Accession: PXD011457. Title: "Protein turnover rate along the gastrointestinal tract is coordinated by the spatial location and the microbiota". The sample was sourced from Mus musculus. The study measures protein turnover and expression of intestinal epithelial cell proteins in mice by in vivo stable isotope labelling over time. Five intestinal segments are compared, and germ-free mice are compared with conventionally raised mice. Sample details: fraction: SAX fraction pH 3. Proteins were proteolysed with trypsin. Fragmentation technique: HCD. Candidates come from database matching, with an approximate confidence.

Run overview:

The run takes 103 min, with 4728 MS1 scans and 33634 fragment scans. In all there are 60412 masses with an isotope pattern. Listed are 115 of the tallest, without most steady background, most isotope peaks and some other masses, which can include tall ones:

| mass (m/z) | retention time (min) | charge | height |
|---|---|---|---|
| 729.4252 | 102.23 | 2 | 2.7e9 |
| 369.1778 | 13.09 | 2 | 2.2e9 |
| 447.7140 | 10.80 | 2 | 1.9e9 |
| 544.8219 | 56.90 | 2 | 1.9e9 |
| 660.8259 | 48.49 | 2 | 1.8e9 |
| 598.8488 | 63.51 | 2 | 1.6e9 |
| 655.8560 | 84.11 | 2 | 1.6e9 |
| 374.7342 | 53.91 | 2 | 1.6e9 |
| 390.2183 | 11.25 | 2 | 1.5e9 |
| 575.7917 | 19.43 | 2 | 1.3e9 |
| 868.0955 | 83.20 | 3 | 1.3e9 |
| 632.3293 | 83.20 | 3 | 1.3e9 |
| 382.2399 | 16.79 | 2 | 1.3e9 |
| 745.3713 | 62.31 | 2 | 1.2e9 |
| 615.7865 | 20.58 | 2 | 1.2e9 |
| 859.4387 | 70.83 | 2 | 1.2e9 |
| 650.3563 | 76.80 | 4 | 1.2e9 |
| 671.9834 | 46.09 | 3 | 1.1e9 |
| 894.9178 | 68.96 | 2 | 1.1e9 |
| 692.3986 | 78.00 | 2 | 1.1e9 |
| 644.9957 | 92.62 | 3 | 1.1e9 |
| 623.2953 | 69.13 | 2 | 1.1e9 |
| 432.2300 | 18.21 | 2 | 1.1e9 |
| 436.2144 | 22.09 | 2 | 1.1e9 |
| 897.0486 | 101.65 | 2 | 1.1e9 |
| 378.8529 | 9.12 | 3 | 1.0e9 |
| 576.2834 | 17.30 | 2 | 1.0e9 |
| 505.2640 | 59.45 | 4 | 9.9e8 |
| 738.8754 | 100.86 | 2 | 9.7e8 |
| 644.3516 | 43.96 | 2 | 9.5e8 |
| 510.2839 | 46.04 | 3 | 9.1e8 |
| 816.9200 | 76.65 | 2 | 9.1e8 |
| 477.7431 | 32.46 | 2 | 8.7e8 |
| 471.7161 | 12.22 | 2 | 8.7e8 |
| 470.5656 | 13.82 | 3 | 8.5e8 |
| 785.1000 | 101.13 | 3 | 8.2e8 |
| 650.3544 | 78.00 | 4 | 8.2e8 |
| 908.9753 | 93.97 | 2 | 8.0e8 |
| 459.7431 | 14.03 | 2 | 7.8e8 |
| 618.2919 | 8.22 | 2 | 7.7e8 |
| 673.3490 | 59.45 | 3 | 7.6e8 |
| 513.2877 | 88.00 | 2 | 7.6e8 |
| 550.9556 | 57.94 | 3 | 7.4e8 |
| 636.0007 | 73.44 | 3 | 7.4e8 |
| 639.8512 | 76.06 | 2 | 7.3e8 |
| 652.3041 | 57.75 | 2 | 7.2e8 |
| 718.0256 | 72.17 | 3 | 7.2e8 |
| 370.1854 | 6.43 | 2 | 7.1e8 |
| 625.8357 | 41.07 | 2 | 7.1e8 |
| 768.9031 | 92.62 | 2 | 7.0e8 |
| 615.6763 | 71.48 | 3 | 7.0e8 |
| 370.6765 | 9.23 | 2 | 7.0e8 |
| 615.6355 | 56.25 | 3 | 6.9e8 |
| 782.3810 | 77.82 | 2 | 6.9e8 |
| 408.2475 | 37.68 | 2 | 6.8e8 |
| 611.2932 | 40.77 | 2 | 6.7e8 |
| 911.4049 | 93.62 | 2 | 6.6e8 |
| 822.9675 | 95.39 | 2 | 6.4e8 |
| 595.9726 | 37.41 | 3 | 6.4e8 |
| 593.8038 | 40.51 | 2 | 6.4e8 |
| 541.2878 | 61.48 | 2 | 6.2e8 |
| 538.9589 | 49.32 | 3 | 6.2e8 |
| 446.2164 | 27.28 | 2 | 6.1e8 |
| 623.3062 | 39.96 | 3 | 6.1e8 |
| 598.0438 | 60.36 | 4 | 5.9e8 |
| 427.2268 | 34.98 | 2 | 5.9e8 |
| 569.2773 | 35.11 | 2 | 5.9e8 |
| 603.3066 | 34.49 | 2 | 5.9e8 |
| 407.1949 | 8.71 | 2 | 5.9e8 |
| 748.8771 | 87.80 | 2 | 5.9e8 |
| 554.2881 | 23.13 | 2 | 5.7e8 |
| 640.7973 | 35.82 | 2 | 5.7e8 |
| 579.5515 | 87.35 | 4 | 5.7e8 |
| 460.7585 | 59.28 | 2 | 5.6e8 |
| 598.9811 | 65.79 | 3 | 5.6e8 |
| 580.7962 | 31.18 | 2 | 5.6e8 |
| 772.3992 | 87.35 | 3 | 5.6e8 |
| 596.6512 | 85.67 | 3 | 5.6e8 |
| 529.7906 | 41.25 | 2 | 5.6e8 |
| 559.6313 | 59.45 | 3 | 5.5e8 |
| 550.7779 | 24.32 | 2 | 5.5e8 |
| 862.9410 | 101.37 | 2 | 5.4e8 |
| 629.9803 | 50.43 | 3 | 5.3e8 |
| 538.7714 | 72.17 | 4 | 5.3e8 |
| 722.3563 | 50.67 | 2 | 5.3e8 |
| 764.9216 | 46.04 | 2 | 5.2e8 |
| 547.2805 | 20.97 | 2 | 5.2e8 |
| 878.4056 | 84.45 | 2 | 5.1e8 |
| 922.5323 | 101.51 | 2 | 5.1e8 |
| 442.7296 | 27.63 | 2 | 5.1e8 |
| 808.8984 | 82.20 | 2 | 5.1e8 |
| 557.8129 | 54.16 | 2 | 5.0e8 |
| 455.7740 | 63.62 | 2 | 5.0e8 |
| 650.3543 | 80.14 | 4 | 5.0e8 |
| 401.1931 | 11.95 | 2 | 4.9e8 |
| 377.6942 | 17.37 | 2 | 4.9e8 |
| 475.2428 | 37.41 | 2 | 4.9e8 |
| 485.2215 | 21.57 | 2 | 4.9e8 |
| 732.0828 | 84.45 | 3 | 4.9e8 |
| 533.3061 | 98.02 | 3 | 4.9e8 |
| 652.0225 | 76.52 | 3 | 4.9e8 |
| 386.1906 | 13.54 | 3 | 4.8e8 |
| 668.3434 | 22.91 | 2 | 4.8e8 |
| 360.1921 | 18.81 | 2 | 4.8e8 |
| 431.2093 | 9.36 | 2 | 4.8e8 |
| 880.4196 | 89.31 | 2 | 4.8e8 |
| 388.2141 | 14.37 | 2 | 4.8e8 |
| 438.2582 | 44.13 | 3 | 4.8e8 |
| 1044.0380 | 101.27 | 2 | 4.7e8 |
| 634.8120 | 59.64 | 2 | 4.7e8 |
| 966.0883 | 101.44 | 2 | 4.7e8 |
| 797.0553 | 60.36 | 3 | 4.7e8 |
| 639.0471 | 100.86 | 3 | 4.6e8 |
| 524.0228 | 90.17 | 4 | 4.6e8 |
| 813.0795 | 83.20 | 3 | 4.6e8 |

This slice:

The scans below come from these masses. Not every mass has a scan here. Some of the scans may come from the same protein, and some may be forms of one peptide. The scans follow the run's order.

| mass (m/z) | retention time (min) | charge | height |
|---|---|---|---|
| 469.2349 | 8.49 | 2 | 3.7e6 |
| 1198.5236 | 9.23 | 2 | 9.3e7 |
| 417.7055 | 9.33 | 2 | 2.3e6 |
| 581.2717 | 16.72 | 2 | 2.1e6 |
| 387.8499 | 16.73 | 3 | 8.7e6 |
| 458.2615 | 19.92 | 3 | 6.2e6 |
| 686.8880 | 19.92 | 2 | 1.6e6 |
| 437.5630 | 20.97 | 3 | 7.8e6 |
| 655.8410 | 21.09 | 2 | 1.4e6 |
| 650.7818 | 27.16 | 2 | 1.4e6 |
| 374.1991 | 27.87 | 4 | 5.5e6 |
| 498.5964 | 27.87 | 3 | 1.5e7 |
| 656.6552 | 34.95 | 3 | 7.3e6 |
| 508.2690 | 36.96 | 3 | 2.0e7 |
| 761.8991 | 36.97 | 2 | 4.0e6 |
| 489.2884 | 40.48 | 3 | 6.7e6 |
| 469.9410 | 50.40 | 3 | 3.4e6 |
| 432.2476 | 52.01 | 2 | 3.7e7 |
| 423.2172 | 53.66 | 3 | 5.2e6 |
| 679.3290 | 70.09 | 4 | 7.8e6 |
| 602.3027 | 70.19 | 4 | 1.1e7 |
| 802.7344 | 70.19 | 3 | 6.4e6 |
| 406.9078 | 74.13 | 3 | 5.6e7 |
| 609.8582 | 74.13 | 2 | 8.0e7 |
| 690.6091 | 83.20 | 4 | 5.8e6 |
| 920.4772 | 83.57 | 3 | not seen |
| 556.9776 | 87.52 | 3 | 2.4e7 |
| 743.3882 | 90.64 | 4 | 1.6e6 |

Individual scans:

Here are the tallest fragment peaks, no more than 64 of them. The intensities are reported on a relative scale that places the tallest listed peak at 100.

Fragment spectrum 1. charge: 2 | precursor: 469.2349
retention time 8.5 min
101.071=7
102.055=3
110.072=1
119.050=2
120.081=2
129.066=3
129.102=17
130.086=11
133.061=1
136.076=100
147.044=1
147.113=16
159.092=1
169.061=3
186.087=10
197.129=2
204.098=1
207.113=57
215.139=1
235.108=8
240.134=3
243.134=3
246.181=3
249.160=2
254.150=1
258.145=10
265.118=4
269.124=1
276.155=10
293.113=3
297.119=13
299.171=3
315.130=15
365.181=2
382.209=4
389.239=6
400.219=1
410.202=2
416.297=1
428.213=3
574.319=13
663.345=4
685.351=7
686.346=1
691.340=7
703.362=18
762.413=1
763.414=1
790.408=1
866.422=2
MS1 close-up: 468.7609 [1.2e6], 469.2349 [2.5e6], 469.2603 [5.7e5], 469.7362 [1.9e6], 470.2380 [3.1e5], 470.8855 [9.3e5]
Best hit: AYEGQIEK
Confidence: 99%
Protein: Structural maintenance of chromosomes protein 2 (Smc2, Q8CG48)
Assignments:
- immonium Q, 101.071
- immonium E, 102.055
- y1-H2O+, 129.102
- y1-NH3+, 130.086
- immonium Y, 136.076
- y1+, 147.113
- internal GQ, 186.087
- a2+, 207.113
- internal IE-CO, 215.139
- b2+, 235.108
- internal IE, 243.134
- y2-H2O+, 258.145
- internal YE-CO, 265.118
- y2+, 276.155
- internal YE, 293.113
- internal EGQ-H2O, 297.119
- internal GQI, 299.171
- internal EGQ, 315.130
- y3+, 389.239
- internal EGQI, 428.213
- y5+, 574.319
- y6-H2O+, 685.351
- y6+, 703.362
- y7+, 866.422

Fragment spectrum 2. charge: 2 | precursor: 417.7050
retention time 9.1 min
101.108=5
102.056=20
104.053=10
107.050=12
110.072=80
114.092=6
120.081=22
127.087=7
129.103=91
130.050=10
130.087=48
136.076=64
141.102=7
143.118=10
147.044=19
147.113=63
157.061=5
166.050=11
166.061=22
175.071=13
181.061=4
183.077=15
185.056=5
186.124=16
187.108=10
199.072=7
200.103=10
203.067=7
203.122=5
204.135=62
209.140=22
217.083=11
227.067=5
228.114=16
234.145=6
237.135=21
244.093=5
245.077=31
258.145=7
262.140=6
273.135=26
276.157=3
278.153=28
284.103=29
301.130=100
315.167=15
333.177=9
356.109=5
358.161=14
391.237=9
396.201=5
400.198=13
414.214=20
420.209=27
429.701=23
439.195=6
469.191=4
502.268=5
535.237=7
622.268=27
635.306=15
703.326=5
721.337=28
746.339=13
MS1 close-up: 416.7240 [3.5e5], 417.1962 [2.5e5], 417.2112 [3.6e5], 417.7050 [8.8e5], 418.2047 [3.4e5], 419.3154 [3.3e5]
Best hit: AQDELMK
Confidence: 90%
Protein: Structural maintenance of chromosomes protein 2 (Smc2, Q8CG48)
Assignments:
- immonium K, 101.108
- immonium E, 102.056
- immonium M, 104.053
- y1-H2O+, 129.103
- y1-NH3+, 130.087
- y1+, 147.113
- b2-NH3+, 183.077
- b2+, 200.103
- y2+, 278.153
- y3+, 391.237
- y4-H2O+, 502.268
- y5+, 635.306
- y6-NH3+, 746.339

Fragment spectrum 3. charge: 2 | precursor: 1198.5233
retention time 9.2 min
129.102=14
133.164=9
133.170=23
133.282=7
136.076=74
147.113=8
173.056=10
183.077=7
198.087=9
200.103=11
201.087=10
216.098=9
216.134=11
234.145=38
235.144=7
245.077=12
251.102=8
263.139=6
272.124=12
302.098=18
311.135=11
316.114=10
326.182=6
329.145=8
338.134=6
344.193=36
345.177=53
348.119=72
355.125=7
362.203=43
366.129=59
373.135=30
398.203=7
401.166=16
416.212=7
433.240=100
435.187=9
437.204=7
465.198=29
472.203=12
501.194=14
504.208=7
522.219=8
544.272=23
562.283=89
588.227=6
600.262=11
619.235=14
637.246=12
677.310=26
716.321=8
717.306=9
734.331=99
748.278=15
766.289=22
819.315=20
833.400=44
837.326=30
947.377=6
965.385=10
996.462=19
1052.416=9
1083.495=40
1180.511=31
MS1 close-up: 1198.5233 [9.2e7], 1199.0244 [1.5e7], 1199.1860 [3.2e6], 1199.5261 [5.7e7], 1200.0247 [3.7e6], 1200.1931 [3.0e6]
Best hit: not identified

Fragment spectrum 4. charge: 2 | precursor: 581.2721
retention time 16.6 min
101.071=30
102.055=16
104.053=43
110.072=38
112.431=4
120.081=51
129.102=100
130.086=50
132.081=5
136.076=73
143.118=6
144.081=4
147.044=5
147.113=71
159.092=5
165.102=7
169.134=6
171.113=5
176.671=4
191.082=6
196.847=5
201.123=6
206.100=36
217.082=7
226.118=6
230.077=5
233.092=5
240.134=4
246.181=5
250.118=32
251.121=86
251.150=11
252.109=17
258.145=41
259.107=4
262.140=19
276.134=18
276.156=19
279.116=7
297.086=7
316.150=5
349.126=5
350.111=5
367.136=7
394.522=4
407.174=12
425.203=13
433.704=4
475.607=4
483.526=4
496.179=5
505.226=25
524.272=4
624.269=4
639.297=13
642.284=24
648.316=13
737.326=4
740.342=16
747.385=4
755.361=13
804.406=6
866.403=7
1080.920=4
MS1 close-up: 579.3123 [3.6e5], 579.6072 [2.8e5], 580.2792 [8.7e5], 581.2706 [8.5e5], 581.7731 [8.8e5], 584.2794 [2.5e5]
Best hit: MFQLHNDEK
Confidence: 99%
Protein: Acyl-coenzyme A thioesterase 9, mitochondrial (Acot9, Q9R0X4)
Assignments:
- immonium Q, 101.071
- immonium E, 102.055
- immonium M, 104.053
- immonium H, 110.072
- immonium F, 120.081
- y1-H2O+, 129.102
- y1-NH3+, 130.086
- y1+, 147.113
- internal ND, 230.077
- a2+, 251.121
- internal LH, 251.150
- internal HN, 252.109
- y2-H2O+, 258.145
- internal FQ, 276.134
- y2+, 276.156
- b2+, 279.116
- internal HND, 367.136
- b3+, 407.174
- y7-NH3++, 433.704
- internal HNDE, 496.179
- y4+, 505.226
- y5-H2O+, 624.269
- y5+, 642.284
- y6+, 755.361
- y7-NH3+, 866.403

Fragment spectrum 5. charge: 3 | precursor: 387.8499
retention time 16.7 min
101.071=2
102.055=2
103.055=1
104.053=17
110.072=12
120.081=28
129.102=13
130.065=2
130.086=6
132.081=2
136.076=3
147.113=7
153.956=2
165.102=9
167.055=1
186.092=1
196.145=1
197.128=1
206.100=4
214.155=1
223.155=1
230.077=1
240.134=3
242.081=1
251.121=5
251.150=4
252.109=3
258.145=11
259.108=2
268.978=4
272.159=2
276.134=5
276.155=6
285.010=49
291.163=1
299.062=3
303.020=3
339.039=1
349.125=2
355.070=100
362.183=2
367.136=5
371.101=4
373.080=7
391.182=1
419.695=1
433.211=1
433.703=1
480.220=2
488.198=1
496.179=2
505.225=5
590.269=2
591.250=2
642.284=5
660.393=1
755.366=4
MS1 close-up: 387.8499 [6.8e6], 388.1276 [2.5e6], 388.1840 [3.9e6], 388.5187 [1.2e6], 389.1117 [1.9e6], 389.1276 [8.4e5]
Same neutral mass as scan 4, at another charge and at about the same time. Recurring here: scan 4's y1+, y2+, y4+, y5+ and y6+.
Best hit: MFQLHNDEK
Confidence: 99%
Protein: Acyl-coenzyme A thioesterase 9, mitochondrial (Acot9, Q9R0X4)
Assignments:
- immonium Q, 101.071
- immonium E, 102.055
- immonium M, 104.053
- immonium H, 110.072
- immonium F, 120.081
- y1-H2O+, 129.102
- y1-NH3+, 130.086
- y1+, 147.113
- a2+, 251.121
- y2-H2O+, 258.145
- y2+, 276.155
- internal HND, 367.136
- y3+, 391.182
- y7-H2O++, 433.211
- y7-NH3++, 433.703
- internal LHND, 480.220
- y4-NH3+, 488.198
- internal HNDE, 496.179
- y4+, 505.225
- y5+, 642.284
- y6+, 755.366

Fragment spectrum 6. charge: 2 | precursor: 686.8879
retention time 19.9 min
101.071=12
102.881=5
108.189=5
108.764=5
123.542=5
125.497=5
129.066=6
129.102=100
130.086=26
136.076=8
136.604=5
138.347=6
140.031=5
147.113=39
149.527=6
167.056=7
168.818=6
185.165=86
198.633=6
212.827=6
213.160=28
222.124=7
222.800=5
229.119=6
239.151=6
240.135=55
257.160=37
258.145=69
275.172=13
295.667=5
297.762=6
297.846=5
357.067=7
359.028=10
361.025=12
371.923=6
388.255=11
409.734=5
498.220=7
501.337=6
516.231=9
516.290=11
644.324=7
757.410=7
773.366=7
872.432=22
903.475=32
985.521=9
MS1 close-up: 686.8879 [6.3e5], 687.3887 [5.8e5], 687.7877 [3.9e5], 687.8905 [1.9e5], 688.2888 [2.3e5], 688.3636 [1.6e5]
Best hit: LVEKGETDLIQK
Confidence: 99%
Protein: Leucine-rich PPR motif-containing protein, mitochondrial (Lrpprc, Q6PB66)
Assignments:
- immonium Q, 101.071
- y1-H2O+, 129.102
- y1-NH3+, 130.086
- y1+, 147.113
- a2+, 185.165
- b2+, 213.160
- internal VE, 229.119
- y2-H2O+, 257.160
- y2-NH3+, 258.145
- y2+, 275.172
- y3+, 388.255
- y4+, 501.337
- y9++, 516.290
- b7+, 757.410
- b8+, 872.432
- y8+, 903.475
- b9+, 985.521

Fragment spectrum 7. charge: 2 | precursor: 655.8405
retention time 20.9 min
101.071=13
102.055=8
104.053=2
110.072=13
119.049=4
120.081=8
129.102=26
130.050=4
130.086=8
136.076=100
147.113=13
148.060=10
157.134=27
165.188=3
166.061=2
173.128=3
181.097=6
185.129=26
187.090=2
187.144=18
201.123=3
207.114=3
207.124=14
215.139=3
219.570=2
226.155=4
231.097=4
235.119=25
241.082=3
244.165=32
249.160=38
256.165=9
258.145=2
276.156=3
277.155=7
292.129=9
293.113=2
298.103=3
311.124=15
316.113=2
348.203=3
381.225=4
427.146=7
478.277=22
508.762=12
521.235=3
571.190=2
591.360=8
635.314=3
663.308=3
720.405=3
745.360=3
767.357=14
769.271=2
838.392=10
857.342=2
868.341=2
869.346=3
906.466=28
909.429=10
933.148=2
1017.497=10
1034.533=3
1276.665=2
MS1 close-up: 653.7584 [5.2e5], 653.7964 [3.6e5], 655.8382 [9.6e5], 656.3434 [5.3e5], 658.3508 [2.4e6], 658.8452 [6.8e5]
Best hit: IYQGEELPHPK
Confidence: 99%
Protein: Atlastin-2 (Atl2, Q6PA06) (or a close relative)
Assignments:
- immonium Q, 101.071
- immonium E, 102.055
- immonium H, 110.072
- y1-H2O+, 129.102
- y1-NH3+, 130.086
- immonium Y, 136.076
- y1+, 147.113
- internal PH-CO, 207.124
- y2-H2O+, 226.155
- internal PH, 235.119
- y2+, 244.165
- a2+, 249.160
- b2+, 277.155
- internal YQ, 292.129
- internal GEE-H2O, 298.103
- internal GEE, 316.113
- internal LPH, 348.203
- y3+, 381.225
- y4+, 478.277
- y9-H2O++, 508.762
- y5+, 591.360
- y6+, 720.405
- y8+, 906.466
- y9-NH3+, 1017.497
- y9+, 1034.533

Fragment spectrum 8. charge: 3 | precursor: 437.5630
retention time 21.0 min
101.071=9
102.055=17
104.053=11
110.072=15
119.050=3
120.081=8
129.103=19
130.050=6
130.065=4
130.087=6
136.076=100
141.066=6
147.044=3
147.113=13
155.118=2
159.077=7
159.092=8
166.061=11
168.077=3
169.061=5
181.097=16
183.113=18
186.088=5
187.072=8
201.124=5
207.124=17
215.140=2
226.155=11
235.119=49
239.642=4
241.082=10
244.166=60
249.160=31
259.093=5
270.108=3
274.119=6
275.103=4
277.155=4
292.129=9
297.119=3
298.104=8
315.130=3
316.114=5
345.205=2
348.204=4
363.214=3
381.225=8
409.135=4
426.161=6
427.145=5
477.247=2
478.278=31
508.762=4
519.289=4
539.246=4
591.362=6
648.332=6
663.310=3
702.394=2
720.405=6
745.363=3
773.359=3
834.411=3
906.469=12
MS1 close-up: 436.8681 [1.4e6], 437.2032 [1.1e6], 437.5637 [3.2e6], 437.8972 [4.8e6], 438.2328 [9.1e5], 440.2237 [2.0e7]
Same neutral mass as scan 7, at another charge and at about the same time. The peaks in common include scan 7's b2+, y1+, y2+, y3+, y4+, y5+, y6+ and y8+.
Best hit: IYQGEELPHPK
Confidence: 99%
Protein: Atlastin-2 (Atl2, Q6PA06) (or a close relative)
Assignments:
- immonium Q, 101.071
- immonium E, 102.055
- immonium H, 110.072
- y1-H2O+, 129.103
- y1-NH3+, 130.087
- immonium Y, 136.076
- y1+, 147.113
- internal GE-CO, 159.077
- internal GE-H2O, 169.061
- internal QG, 186.088
- internal GE, 187.072
- internal PH-CO, 207.124
- y2-H2O+, 226.155
- internal PH, 235.119
- y4++, 239.642
- internal EE-H2O, 241.082
- y2+, 244.166
- a2+, 249.160
- internal EE, 259.093
- b2+, 277.155
- internal YQ, 292.129
- internal QGE-H2O, 297.119
- internal GEE-H2O, 298.104
- internal QGE, 315.130
- internal GEE, 316.114
- internal LPH, 348.204
- y3-H2O+, 363.214
- y3+, 381.225
- internal ELPH, 477.247
- y4+, 478.278
- y9-H2O++, 508.762
- y5+, 591.362
- y6-H2O+, 702.394
- y6+, 720.405
- y8+, 906.469

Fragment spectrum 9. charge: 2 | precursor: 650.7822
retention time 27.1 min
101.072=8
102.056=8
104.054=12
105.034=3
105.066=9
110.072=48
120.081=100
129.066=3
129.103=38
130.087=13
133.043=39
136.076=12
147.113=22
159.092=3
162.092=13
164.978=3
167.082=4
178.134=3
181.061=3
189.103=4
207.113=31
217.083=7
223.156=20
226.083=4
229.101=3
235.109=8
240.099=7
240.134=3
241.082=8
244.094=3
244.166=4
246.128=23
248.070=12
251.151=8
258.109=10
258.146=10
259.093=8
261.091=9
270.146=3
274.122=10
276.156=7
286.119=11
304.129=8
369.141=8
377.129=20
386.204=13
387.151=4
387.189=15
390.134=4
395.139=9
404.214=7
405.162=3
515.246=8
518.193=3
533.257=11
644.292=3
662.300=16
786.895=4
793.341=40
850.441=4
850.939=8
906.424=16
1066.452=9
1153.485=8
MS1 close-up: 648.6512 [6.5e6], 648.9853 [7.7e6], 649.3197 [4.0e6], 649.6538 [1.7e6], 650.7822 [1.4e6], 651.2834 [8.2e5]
Best hit: FSC[Carbamidomethyl]LMEEQEK
Confidence: 99%
Protein: Dehydrodolichyl diphosphate synthase complex subunit Dhdds (Dhdds, Q99KU1)
Assignments:
- immonium Q, 101.072
- immonium E, 102.056
- immonium M, 104.054
- immonium F, 120.081
- y1-H2O+, 129.103
- y1-NH3+, 130.087
- immonium C(cam), 133.043
- y1+, 147.113
- a2+, 207.113
- b2+, 235.109
- internal EQ-H2O, 240.099
- internal EE-H2O, 241.082
- internal C[Carbamidomethyl]L-CO, 246.128
- internal SC[Carbamidomethyl], 248.070
- internal EQ, 258.109
- y2-H2O+, 258.146
- internal EE, 259.093
- internal ME, 261.091
- internal C[Carbamidomethyl]L, 274.122
- y2+, 276.156
- internal EEQ-H2O, 369.141
- b3-H2O+, 377.129
- y3-H2O+, 386.204
- internal EEQ, 387.151
- y3-NH3+, 387.189
- internal MEE, 390.134
- b3+, 395.139
- y3+, 404.214
- internal C[Carbamidomethyl]LM, 405.162
- y4-H2O+, 515.246
- internal MEEQ, 518.193
- y4+, 533.257
- y5-H2O+, 644.292
- y5+, 662.300
- y6+, 793.341
- y7+, 906.424
- y8+, 1066.452
- y9+, 1153.485

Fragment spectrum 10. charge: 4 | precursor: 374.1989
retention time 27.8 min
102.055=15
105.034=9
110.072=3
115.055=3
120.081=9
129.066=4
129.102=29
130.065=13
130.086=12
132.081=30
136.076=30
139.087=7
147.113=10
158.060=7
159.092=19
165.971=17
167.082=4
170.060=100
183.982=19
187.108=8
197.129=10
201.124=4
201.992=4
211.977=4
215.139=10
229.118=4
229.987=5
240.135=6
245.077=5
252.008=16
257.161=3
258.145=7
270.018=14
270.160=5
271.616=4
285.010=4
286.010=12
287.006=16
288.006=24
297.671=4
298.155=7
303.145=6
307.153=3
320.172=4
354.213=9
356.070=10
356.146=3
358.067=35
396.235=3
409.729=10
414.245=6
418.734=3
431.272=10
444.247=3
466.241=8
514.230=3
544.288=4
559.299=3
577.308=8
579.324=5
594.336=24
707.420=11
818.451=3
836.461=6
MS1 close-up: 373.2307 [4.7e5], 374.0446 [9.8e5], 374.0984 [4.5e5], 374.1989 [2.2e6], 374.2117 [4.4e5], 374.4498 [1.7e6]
Best hit: WKEDVELYRQK
Confidence: 99%
Protein: Apolipoprotein A-I (Apoa1, Q00623)
Assignments:
- immonium E, 102.055
- y1-H2O+, 129.102
- y1-NH3+, 130.086
- immonium Y, 136.076
- y1+, 147.113
- immonium W, 159.092
- y2-H2O+, 257.161
- y2-NH3+, 258.145
- b4-NH3++, 271.616
- y4++, 297.671
- b2-NH3+, 298.155
- y5++, 354.213
- y6-H2O++, 409.729
- y3-NH3+, 414.245
- y6++, 418.734
- y3+, 431.272
- y4-NH3+, 577.308
- y4+, 594.336
- y5+, 707.420
- y6-H2O+, 818.451
- y6+, 836.461

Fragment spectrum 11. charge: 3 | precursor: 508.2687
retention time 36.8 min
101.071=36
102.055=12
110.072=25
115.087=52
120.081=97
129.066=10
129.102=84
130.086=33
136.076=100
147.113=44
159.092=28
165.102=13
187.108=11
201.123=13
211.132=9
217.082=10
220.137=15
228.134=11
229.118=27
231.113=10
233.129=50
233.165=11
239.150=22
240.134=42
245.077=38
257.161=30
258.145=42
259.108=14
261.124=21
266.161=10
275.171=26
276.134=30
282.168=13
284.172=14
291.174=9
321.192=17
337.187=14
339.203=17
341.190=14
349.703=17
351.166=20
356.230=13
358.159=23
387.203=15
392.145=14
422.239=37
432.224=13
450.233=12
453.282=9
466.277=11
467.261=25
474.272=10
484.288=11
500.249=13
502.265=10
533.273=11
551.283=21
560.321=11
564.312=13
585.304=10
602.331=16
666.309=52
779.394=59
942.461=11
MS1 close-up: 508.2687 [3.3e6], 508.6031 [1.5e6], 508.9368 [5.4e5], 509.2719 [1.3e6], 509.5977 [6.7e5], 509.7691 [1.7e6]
Best hit: QKVQPYLDEFQK
Confidence: 99%
Protein: Apolipoprotein A-I (Apoa1, Q00623)
Assignments:
- a1+, 101.071
- immonium E, 102.055
- b2-H2O++, 120.081
- y1-H2O+, 129.102
- y1-NH3+, 130.086
- immonium Y, 136.076
- y1+, 147.113
- internal LD-CO, 201.123
- internal DE-CO, 217.082
- internal VQ, 228.134
- internal LD, 229.118
- internal PY-CO, 233.129
- b2-H2O+, 239.150
- b2-NH3+, 240.134
- internal DE, 245.077
- b2+, 257.161
- y2-NH3+, 258.145
- internal PY, 261.124
- y2+, 275.171
- internal FQ, 276.134
- b5-H2O++, 282.168
- b5++, 291.174
- b3-NH3+, 339.203
- b3+, 356.230
- internal LDE, 358.159
- internal DEF, 392.145
- y3+, 422.239
- internal KVQP, 453.282
- b4-H2O+, 466.277
- b4-NH3+, 467.261
- b4+, 484.288
- precursor-H2O+++, 502.265
- y4-H2O+, 533.273
- y4+, 551.283
- b5-NH3+, 564.312
- y5+, 666.309
- y6+, 779.394
- y7+, 942.461

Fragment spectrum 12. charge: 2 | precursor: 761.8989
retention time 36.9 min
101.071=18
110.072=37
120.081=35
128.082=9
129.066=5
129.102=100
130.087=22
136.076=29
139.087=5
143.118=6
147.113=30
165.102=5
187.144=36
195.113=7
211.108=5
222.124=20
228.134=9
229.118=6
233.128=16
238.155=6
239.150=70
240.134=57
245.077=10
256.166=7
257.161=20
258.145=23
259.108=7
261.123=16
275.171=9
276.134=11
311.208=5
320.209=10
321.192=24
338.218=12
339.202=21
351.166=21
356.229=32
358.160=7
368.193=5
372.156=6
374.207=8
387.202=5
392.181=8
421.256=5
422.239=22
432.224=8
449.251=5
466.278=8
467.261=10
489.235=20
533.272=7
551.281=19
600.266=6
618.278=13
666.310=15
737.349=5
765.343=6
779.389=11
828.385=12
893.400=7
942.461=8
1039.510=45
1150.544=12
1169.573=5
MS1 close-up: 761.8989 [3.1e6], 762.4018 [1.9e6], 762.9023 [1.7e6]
The same neutral mass as scan 11, in a different charge state and at about the same time. Recurring here: that scan's b3+, y1+, y2+, y3+, y4+, y5+, y6+ and y7+.
Best hit: QKVQPYLDEFQK
Confidence: 99%
Protein: Apolipoprotein A-I (Apoa1, Q00623)
Assignments:
- a1+, 101.071
- immonium F, 120.081
- y1-H2O+, 129.102
- y1-NH3+, 130.087
- immonium Y, 136.076
- y1+, 147.113
- internal VQ, 228.134
- internal LD, 229.118
- internal PY-CO, 233.128
- b2-H2O+, 239.150
- b2-NH3+, 240.134
- internal DE, 245.077
- b2+, 257.161
- y2-NH3+, 258.145
- internal PY, 261.123
- y2+, 275.171
- internal FQ, 276.134
- b3-H2O+, 338.218
- b3-NH3+, 339.202
- b3+, 356.229
- internal LDE, 358.160
- internal PYL, 374.207
- internal YLD, 392.181
- y3+, 422.239
- b4-H2O+, 466.278
- b4-NH3+, 467.261
- internal PYLD, 489.235
- y4-H2O+, 533.272
- y4+, 551.281
- internal PYLDE, 618.278
- y5+, 666.310
- internal PYLDEF, 765.343
- y6+, 779.389
- y7+, 942.461
- y8+, 1039.510
- y9-NH3+, 1150.544

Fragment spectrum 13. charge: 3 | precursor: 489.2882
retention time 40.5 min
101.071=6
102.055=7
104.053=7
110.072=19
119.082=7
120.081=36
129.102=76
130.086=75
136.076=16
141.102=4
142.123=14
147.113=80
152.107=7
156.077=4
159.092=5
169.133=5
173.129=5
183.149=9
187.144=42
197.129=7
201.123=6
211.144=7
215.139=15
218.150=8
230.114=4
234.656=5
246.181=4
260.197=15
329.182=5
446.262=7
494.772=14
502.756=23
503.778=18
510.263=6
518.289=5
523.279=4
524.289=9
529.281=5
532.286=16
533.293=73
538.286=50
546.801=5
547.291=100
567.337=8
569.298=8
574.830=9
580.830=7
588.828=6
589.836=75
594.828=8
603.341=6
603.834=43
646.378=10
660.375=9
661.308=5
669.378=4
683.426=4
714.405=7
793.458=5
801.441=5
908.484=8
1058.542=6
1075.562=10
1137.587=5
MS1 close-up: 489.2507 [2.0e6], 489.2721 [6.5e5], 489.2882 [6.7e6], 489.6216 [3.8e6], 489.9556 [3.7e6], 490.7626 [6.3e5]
Best hit: SRRIAFSTSSLLK
Confidence: 90%
Protein: Acyl-coenzyme A thioesterase 9, mitochondrial (Acot9, Q9R0X4) (or a close relative)
Assignments:
- immonium F, 120.081
- y1-H2O+, 129.102
- y1-NH3+, 130.086
- y1+, 147.113
- internal SL-CO, 173.129
- y3++, 187.144
- internal SL, 201.123
- y2+, 260.197
- b9-H2O++, 494.772
- b9++, 503.778
- b10-H2O++, 538.286
- b10++, 547.291
- b5-NH3+, 567.337
- b11-H2O++, 594.828
- b11++, 603.834
- b12++, 660.375
- b6-NH3+, 714.405
- b7-NH3+, 801.441
- b10-H2O+, 1075.562

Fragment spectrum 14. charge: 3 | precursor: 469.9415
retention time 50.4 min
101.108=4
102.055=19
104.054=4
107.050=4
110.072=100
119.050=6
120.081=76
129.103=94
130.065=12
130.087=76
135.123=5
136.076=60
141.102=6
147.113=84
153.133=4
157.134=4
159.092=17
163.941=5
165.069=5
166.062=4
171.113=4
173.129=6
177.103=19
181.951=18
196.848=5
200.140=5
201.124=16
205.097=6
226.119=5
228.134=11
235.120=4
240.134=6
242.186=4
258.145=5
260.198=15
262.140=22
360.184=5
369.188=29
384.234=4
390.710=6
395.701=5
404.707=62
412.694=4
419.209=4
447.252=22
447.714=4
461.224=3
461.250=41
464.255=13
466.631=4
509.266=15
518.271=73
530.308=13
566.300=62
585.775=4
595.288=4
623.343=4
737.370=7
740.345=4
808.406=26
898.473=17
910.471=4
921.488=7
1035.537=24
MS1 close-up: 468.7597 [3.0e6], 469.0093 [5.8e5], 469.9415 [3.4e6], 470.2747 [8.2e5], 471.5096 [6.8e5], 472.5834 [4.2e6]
Best hit: HSRLQDAINILK
Confidence: 99%
Protein: Leucine-rich PPR motif-containing protein, mitochondrial (Lrpprc, Q6PB66)
Assignments:
- immonium K, 101.108
- immonium H, 110.072
- y1-H2O+, 129.103
- y1-NH3+, 130.087
- y1+, 147.113
- internal IN-CO, 200.140
- internal IN, 228.134
- y2-H2O+, 242.186
- y2+, 260.198
- b6-H2O++, 360.184
- b6++, 369.188
- b7-H2O++, 395.701
- b7++, 404.707
- b8++, 461.250
- b9-H2O++, 509.266
- b9++, 518.271
- b10-NH3++, 566.300
- b6+, 737.370
- b7+, 808.406
- b8+, 921.488
- b9+, 1035.537

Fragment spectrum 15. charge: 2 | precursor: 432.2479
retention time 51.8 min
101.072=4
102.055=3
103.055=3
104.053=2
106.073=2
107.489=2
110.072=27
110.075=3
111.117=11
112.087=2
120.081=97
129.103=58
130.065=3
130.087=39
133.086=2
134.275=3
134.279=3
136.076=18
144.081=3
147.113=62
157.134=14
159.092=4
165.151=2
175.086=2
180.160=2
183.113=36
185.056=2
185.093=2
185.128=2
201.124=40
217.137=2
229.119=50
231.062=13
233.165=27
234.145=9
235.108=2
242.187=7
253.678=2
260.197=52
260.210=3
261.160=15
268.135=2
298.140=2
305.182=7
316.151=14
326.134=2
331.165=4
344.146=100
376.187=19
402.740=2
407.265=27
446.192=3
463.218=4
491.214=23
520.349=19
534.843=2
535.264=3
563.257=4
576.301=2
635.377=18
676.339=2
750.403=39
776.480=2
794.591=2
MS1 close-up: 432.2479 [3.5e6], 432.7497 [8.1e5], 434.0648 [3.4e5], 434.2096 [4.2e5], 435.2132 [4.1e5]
Best hit: LDDLFLK
Confidence: 99%
Protein: Leucine-rich PPR motif-containing protein, mitochondrial (Lrpprc, Q6PB66)
Assignments:
- immonium F, 120.081
- y1-H2O+, 129.103
- y1-NH3+, 130.087
- y1+, 147.113
- a2+, 201.124
- b2+, 229.119
- internal DD, 231.062
- internal LF-CO, 233.165
- y2-H2O+, 242.187
- y2+, 260.197
- internal LF, 261.160
- a3+, 316.151
- b3-H2O+, 326.134
- b3+, 344.146
- internal DLF, 376.187
- y3+, 407.265
- internal DDLF, 491.214
- y4+, 520.349
- y5+, 635.377
- y6+, 750.403

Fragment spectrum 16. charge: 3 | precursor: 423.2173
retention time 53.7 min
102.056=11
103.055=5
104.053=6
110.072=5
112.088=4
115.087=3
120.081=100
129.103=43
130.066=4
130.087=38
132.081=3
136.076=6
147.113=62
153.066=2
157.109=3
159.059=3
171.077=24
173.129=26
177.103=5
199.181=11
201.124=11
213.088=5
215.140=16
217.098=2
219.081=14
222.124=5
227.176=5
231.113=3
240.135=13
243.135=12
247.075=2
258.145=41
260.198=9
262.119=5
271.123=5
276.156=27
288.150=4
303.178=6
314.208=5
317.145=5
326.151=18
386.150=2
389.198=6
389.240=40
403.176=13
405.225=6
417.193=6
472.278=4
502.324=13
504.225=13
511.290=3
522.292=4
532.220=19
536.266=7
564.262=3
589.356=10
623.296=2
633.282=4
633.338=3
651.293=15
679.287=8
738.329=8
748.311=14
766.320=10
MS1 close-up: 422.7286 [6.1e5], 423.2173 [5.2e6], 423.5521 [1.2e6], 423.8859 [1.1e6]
Best hit: DMREFSILEK
Confidence: 99%
Protein: Proliferation marker protein Ki-67 (Mki67, E9PVX6)
Assignments:
- immonium E, 102.056
- immonium M, 104.053
- immonium R-NH3, 112.088
- immonium F, 120.081
- y1-H2O+, 129.103
- y1-NH3+, 130.087
- y1+, 147.113
- internal SI-CO, 173.129
- internal IL-CO, 199.181
- internal SI, 201.124
- internal LE-CO, 215.140
- a2+, 219.081
- internal IL, 227.176
- internal LE, 243.135
- b2+, 247.075
- y2-H2O+, 258.145
- y2+, 276.156
- internal MR, 288.150
- internal SIL, 314.208
- b3-NH3+, 386.150
- y3+, 389.240
- b3+, 403.176
- internal MRE, 417.193
- y4+, 502.324
- a4+, 504.225
- y8++, 511.290
- b4+, 532.220
- internal MREF, 564.262
- y5+, 589.356
- a5+, 651.293
- b5+, 679.287
- a6+, 738.329
- b6-H2O+, 748.311
- b6+, 766.320

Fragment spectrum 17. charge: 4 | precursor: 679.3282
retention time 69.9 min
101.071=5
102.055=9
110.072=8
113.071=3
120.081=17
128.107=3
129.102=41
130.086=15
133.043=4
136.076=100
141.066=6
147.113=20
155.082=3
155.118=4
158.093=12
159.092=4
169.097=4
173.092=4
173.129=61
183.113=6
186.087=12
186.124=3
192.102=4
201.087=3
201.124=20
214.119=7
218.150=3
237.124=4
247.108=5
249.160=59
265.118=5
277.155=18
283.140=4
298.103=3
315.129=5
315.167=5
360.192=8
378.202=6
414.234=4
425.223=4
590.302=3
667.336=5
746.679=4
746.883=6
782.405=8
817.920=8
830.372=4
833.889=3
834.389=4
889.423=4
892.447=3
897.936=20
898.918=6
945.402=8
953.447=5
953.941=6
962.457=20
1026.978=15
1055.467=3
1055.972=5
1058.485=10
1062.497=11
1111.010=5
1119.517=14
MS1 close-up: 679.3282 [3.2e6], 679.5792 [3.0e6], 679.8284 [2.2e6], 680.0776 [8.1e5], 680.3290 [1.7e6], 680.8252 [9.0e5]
Best hit: LYTVNAEEC[Carbamidomethyl]AAALERMPREEYAK
Confidence: 99%
Protein: Enoyl-CoA delta isomerase 3, peroxisomal (Eci3, Q78JN3)
Assignments:
- immonium E, 102.055
- y1-H2O+, 129.102
- y1-NH3+, 130.086
- immonium C(cam), 133.043
- immonium Y, 136.076
- y1+, 147.113
- internal NA-CO, 158.093
- internal AE-CO, 173.092
- internal NA, 186.087
- internal VN-CO, 186.124
- internal AE, 201.087
- y2-NH3+, 201.124
- internal VN, 214.119
- y2+, 218.150
- internal YT-CO, 237.124
- internal YT-H2O, 247.108
- a2+, 249.160
- internal YT, 265.118
- b2+, 277.155
- internal NAE, 315.129
- internal TVN, 315.167
- b3-H2O+, 360.192
- b3+, 378.202
- y9++, 590.302
- y19+++, 746.679
- y12++, 746.883
- y13++, 782.405
- y14++, 817.920
- y15-NH3++, 889.423
- y7+, 892.447
- y15++, 897.936
- y16-H2O++, 953.447
- y16-NH3++, 953.941
- y16++, 962.457
- y17++, 1026.978
- y18++, 1062.497
- y19-NH3++, 1111.010
- y19++, 1119.517
Probable co-eluting peptide: DGKLDFEEFMK (2+), giving b4+ 414.234, y3+ 425.223, y6+ 830.372, y7+ 945.402, y8+ 1058.485

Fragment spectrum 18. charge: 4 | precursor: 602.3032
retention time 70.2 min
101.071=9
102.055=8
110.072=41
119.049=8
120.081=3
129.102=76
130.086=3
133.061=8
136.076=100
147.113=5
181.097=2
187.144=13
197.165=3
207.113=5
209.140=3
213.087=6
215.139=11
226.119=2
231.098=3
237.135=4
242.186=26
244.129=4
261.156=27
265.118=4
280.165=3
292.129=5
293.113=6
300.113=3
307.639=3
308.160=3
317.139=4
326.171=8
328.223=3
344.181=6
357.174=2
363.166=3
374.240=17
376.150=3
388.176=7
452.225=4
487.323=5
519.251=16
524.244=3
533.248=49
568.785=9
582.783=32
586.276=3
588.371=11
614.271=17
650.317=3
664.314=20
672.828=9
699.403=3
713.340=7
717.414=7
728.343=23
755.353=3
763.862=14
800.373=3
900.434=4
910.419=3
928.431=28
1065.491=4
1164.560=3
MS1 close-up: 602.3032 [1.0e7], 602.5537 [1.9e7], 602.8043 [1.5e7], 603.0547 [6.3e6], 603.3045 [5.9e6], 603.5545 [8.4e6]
Best hit: C[Carbamidomethyl]RAPEVSQHVYQAYETILKN
Confidence: 99%
Protein: AP-1 complex subunit beta-1 (Ap1b1, O35643)
Assignments:
- immonium Q, 101.071
- immonium E, 102.055
- immonium H, 110.072
- y1+, 133.061
- immonium Y, 136.076
- internal TI-CO, 187.144
- internal HV-CO, 209.140
- internal ET-H2O, 213.087
- internal TI, 215.139
- internal ET, 231.098
- internal HV, 237.135
- internal LK, 242.186
- y2-NH3+, 244.129
- y2+, 261.156
- internal YE-CO, 265.118
- internal YQ, 292.129
- internal YE, 293.113
- b2-NH3+, 300.113
- b5++, 307.639
- internal PEV-H2O, 308.160
- b2+, 317.139
- internal PEV, 326.171
- internal TIL, 328.223
- internal ETI, 344.181
- b6++, 357.174
- internal YQA, 363.166
- y3+, 374.240
- b3+, 388.176
- internal VSQH, 452.225
- y4+, 487.323
- b9-H2O++, 524.244
- b9++, 533.248
- b10++, 582.783
- a5+, 586.276
- y5+, 588.371
- b5+, 614.271
- b11++, 664.314
- y6-H2O+, 699.403
- b6+, 713.340
- y6+, 717.414
- b12++, 728.343
- b13-NH3++, 755.353
- b13++, 763.862
- b7+, 800.373
- a8+, 900.434
- b8-H2O+, 910.419
- b8+, 928.431
- b9+, 1065.491
- b10+, 1164.560

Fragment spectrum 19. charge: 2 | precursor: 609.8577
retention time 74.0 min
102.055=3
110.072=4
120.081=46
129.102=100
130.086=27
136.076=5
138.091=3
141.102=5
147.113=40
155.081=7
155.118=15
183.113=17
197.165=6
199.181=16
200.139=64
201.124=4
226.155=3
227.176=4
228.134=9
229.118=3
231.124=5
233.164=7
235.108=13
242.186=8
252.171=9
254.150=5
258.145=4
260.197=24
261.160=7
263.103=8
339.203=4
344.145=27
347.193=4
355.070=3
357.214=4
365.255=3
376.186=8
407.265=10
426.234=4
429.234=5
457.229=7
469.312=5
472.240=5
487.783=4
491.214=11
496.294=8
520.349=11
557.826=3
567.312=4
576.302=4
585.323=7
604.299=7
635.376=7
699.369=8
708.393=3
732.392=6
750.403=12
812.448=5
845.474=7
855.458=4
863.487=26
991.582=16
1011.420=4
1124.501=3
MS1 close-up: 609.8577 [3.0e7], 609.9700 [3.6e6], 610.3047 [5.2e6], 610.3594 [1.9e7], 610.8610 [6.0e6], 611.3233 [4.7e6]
Relative to scan 15, this peptide measures about 355.22 Da heavier. Shared peaks include that scan's y1+, y2+, y3+, y4+, y5+ and y6+. Shifted by that mass: that scan's b3+ to 699.369 (b6+ here).
Best hit: NLKLDDLFLK
Confidence: 99%
Protein: Leucine-rich PPR motif-containing protein, mitochondrial (Lrpprc, Q6PB66)
Assignments:
- immonium F, 120.081
- y1-H2O+, 129.102
- y1-NH3+, 130.086
- y1+, 147.113
- a2+, 200.139
- internal LD-CO, 201.124
- b2+, 228.134
- internal LD, 229.118
- internal LF-CO, 233.164
- y2-H2O+, 242.186
- y2+, 260.197
- internal LF, 261.160
- b3-NH3+, 339.203
- internal LDD, 344.145
- internal KLD, 357.214
- internal DLF, 376.186
- y3+, 407.265
- internal LDDL, 457.229
- b4+, 469.312
- internal KLDD, 472.240
- y8-NH3++, 487.783
- internal DDLF, 491.214
- y8++, 496.294
- y4+, 520.349
- b5-NH3+, 567.312
- y5+, 635.376
- b6+, 699.369
- y6-H2O+, 732.392
- y6+, 750.403
- b7+, 812.448
- y7-H2O+, 845.474
- y7+, 863.487
- y8+, 991.582

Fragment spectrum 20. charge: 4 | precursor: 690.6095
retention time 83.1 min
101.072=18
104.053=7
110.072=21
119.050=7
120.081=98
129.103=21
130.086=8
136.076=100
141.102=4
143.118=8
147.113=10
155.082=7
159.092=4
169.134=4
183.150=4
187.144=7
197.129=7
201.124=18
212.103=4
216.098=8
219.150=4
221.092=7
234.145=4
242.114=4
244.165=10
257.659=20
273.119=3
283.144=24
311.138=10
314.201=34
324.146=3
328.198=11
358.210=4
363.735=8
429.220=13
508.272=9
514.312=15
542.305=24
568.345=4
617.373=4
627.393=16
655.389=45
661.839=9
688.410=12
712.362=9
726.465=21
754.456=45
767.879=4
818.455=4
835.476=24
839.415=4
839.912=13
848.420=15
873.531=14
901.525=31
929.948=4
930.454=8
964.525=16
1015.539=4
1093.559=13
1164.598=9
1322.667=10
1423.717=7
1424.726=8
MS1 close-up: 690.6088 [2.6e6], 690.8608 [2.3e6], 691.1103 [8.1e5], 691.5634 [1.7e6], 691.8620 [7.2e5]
Best hit: TGRNIIVFYGSQTGTAEEFANRLSK
Confidence: 99%
Protein: NADPH--cytochrome P450 reductase (Por, P37040)
Assignments:
- immonium Q, 101.072
- immonium F, 120.081
- y1-H2O+, 129.103
- y1-NH3+, 130.086
- immonium Y, 136.076
- y1+, 147.113
- internal LS, 201.124
- internal SQ, 216.098
- internal YG, 221.092
- y2+, 234.145
- internal GSQ, 273.119
- internal FY-CO, 283.144
- internal FY, 311.138
- b6++, 328.198
- b4+, 429.220
- a5+, 514.312
- b5+, 542.305
- y5+, 617.373
- a6+, 627.393
- b6+, 655.389
- y12++, 661.839
- y6+, 688.410
- y13++, 712.362
- a7+, 726.465
- b7+, 754.456
- y14-NH3++, 767.879
- y7-NH3+, 818.455
- y7+, 835.476
- y16-H2O++, 839.415
- y16-NH3++, 839.912
- y16++, 848.420
- a8+, 873.531
- b8+, 901.525
- y17++, 929.948
- y17++ isotope, 930.454
- y8+, 964.525
- y9+, 1093.559
- y10+, 1164.598
- y12+, 1322.667
- y13+, 1423.717
- y13+ isotope, 1424.726

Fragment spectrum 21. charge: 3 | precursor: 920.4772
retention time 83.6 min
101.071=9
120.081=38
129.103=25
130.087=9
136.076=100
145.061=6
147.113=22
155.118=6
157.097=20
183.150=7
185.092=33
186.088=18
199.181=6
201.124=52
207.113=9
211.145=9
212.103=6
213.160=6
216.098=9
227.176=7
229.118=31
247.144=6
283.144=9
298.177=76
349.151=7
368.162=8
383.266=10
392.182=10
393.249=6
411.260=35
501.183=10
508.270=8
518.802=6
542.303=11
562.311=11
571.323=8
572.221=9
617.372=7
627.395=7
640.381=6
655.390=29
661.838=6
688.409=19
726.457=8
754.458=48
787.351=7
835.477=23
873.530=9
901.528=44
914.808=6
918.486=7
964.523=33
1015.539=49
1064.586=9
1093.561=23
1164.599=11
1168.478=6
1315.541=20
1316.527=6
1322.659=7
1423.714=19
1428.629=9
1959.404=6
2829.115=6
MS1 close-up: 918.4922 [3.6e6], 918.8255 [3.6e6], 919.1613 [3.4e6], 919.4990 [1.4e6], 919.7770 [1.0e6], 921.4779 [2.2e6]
Same neutral mass as scan 20, in a different charge state and at about the same time. Shared peaks include scan 20's y6+, y7+, y8+, y9+, y10+, y12+, y12++ and y13+.
Best hit: TGRNIIVFYGSQTGTAEEFANRLSK
Confidence: 99%
Protein: NADPH--cytochrome P450 reductase (Por, P37040)
Assignments:
- immonium Q, 101.071
- immonium F, 120.081
- y1-H2O+, 129.103
- y1-NH3+, 130.087
- immonium Y, 136.076
- internal GS, 145.061
- y1+, 147.113
- internal AN, 186.088
- internal II-CO, 199.181
- internal LS, 201.124
- internal IV, 213.160
- internal SQ, 216.098
- internal II, 227.176
- internal VF, 247.144
- internal FYG, 368.162
- b5+, 542.303
- y5+, 617.372
- a6+, 627.395
- b6+, 655.390
- y12++, 661.838
- y6+, 688.409
- a7+, 726.457
- b7+, 754.458
- y7+, 835.477
- a8+, 873.530
- b8+, 901.528
- y8+, 964.523
- b9+, 1064.586
- y9+, 1093.561
- y10+, 1164.599
- y12+, 1322.659
- y13+, 1423.714

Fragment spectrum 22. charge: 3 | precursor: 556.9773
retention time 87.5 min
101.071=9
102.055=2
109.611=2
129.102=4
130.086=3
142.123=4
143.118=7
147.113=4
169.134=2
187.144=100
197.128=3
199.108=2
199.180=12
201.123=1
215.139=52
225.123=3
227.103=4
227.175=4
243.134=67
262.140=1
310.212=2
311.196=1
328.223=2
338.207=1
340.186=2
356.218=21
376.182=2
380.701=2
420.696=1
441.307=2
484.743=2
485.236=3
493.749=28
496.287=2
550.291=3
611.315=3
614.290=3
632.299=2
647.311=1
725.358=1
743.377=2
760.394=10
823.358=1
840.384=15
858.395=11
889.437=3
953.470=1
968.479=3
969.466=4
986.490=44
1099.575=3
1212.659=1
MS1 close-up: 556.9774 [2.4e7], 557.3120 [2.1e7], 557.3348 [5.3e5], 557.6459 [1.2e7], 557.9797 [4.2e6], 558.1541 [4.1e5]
Best hit: TLLELIPELRDNDK
Confidence: 99%
Protein: Leucine-rich PPR motif-containing protein, mitochondrial (Lrpprc, Q6PB66)
Assignments:
- immonium E, 102.055
- y1-H2O+, 129.102
- y1-NH3+, 130.086
- y1+, 147.113
- a2+, 187.144
- b2-H2O+, 197.128
- internal PE-CO, 199.108
- internal LL-CO, 199.180
- b2+, 215.139
- internal LE-H2O, 225.123
- internal PE, 227.103
- internal LL, 227.175
- internal LE, 243.134
- y2+, 262.140
- b3-H2O+, 310.212
- b3+, 328.223
- internal LLE-H2O, 338.207
- internal IPE, 340.186
- internal LLE, 356.218
- y3+, 376.182
- y6++, 380.701
- y8-H2O++, 484.743
- y8-NH3++, 485.236
- y8++, 493.749
- internal PELR, 496.287
- y9++, 550.291
- internal PELRD, 611.315
- y5+, 647.311
- internal PELRDN, 725.358
- y6+, 760.394
- y7+, 889.437
- y8-H2O+, 968.479
- y8-NH3+, 969.466
- y8+, 986.490
- y9+, 1099.575
- y10+, 1212.659

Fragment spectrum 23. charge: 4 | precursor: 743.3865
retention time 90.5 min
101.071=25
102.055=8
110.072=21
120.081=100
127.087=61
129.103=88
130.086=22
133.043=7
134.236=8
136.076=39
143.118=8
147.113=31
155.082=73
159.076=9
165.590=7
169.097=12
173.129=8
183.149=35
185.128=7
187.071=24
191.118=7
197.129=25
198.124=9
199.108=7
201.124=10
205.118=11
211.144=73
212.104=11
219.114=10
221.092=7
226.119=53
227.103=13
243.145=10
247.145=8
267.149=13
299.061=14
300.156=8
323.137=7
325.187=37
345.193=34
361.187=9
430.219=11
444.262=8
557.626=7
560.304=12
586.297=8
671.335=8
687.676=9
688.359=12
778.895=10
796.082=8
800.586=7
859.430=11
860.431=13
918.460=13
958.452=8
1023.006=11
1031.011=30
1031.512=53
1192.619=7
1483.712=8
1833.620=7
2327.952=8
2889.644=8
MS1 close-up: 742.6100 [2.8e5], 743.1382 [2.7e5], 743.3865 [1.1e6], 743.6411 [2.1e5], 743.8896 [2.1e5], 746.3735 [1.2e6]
Best hit: GPAFVNPLIPENKEEEELFKQGELNK as its M+1 isotope
Confidence: 80%
Alternatives: GPAFVNPLIPEN[Deamidated]KEEEELFKQGELNK (5%)
A deamidated peptide is hard to tell from a heavier isotope of the unmodified one.
Protein: Acyl-coenzyme A thioesterase 9, mitochondrial (Acot9, Q9R0X4)
Assignments for the leading candidate:
- immonium Q, 101.071
- immonium E, 102.055
- immonium F, 120.081
- a2+, 127.087
- y1-H2O+, 129.103
- y1-NH3+, 130.086
- y1+, 147.113
- b2+, 155.082
- a3+, 198.124
- b3+, 226.119
- y2-H2O+, 243.145
- internal GEL, 300.156
- internal NPL, 325.187
- internal FVN, 361.187
- y5+, 560.304
- b6+, 586.297
- y6-NH3+, 671.335
- y17+++, 687.676
- y6+, 688.359
- y17++, 1031.011
- y17++ isotope, 1031.512
- y20++, 1192.619

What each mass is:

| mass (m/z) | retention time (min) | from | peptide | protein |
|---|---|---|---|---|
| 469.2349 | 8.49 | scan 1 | AYEGQIEK | Smc2 |
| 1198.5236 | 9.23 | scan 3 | no label | - |
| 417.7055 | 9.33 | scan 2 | AQDELMK | Smc2 |
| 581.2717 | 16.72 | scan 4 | MFQLHNDEK | Acot9 |
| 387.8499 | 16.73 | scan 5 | MFQLHNDEK | Acot9 |
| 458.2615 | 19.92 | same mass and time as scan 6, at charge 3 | LVEKGETDLIQK | Lrpprc |
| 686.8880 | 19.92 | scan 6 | LVEKGETDLIQK | Lrpprc |
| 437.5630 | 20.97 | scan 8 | IYQGEELPHPK | Atl2 (or a close relative) |
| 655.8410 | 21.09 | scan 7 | IYQGEELPHPK | Atl2 (or a close relative) |
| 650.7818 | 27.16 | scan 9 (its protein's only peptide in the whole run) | FSC[Carbamidomethyl]LMEEQEK | Dhdds (rests on one peptide) |
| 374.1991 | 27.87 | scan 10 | WKEDVELYRQK | Apoa1 |
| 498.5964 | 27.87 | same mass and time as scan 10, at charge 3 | WKEDVELYRQK | Apoa1 |
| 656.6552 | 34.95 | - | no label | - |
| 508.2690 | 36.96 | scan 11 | QKVQPYLDEFQK | Apoa1 |
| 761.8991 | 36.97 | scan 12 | QKVQPYLDEFQK | Apoa1 |
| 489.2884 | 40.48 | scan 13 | SRRIAFSTSSLLK | Acot9 (or a close relative) |
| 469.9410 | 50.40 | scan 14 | HSRLQDAINILK | Lrpprc |
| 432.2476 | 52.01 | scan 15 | LDDLFLK | Lrpprc |
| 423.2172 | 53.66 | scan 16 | DMREFSILEK | Mki67 |
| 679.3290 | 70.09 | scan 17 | LYTVNAEEC[Carbamidomethyl]AAALERMPREEYAK | Eci3 |
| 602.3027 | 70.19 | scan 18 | C[Carbamidomethyl]RAPEVSQHVYQAYETILKN | Ap1b1 |
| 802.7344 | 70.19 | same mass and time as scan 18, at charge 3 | C[Carbamidomethyl]RAPEVSQHVYQAYETILKN | Ap1b1 |
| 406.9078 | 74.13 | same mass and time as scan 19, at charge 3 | NLKLDDLFLK | Lrpprc |
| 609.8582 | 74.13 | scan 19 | NLKLDDLFLK | Lrpprc |
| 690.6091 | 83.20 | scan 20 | TGRNIIVFYGSQTGTAEEFANRLSK | Por |
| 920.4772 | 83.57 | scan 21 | TGRNIIVFYGSQTGTAEEFANRLSK | Por |
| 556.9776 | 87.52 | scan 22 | TLLELIPELRDNDK | Lrpprc |
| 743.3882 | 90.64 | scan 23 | GPAFVNPLIPENKEEEELFKQGELNK as its M+1 isotope (uncertain) | Acot9 |

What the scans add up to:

- Scans 1 and 2: 2 peptides of Structural maintenance of chromosomes protein 2 (Smc2, Q8CG48). These scans cover residues 849-856 and 871-877 of its 1191 residues.
- Scans 4, 5, 13 and 23: 3 peptides of Acyl-coenzyme A thioesterase 9, mitochondrial (Acot9, Q9R0X4). These scans cover residues 184-192 and 212-250 of its 439 residues. 1 of the peptides could also come from a close relative.
- Scans 6, 14, 15, 19 and 22: 5 peptides of Leucine-rich PPR motif-containing protein, mitochondrial (Lrpprc, Q6PB66). These scans cover residues 760-771, 864-875, 1304-1317 and 1346-1355 of its 1392 residues.
- Scans 10, 11 and 12: 2 peptides of Apolipoprotein A-I (Apoa1, Q00623). These scans cover residues 118-129 and 131-141 of its 264 residues.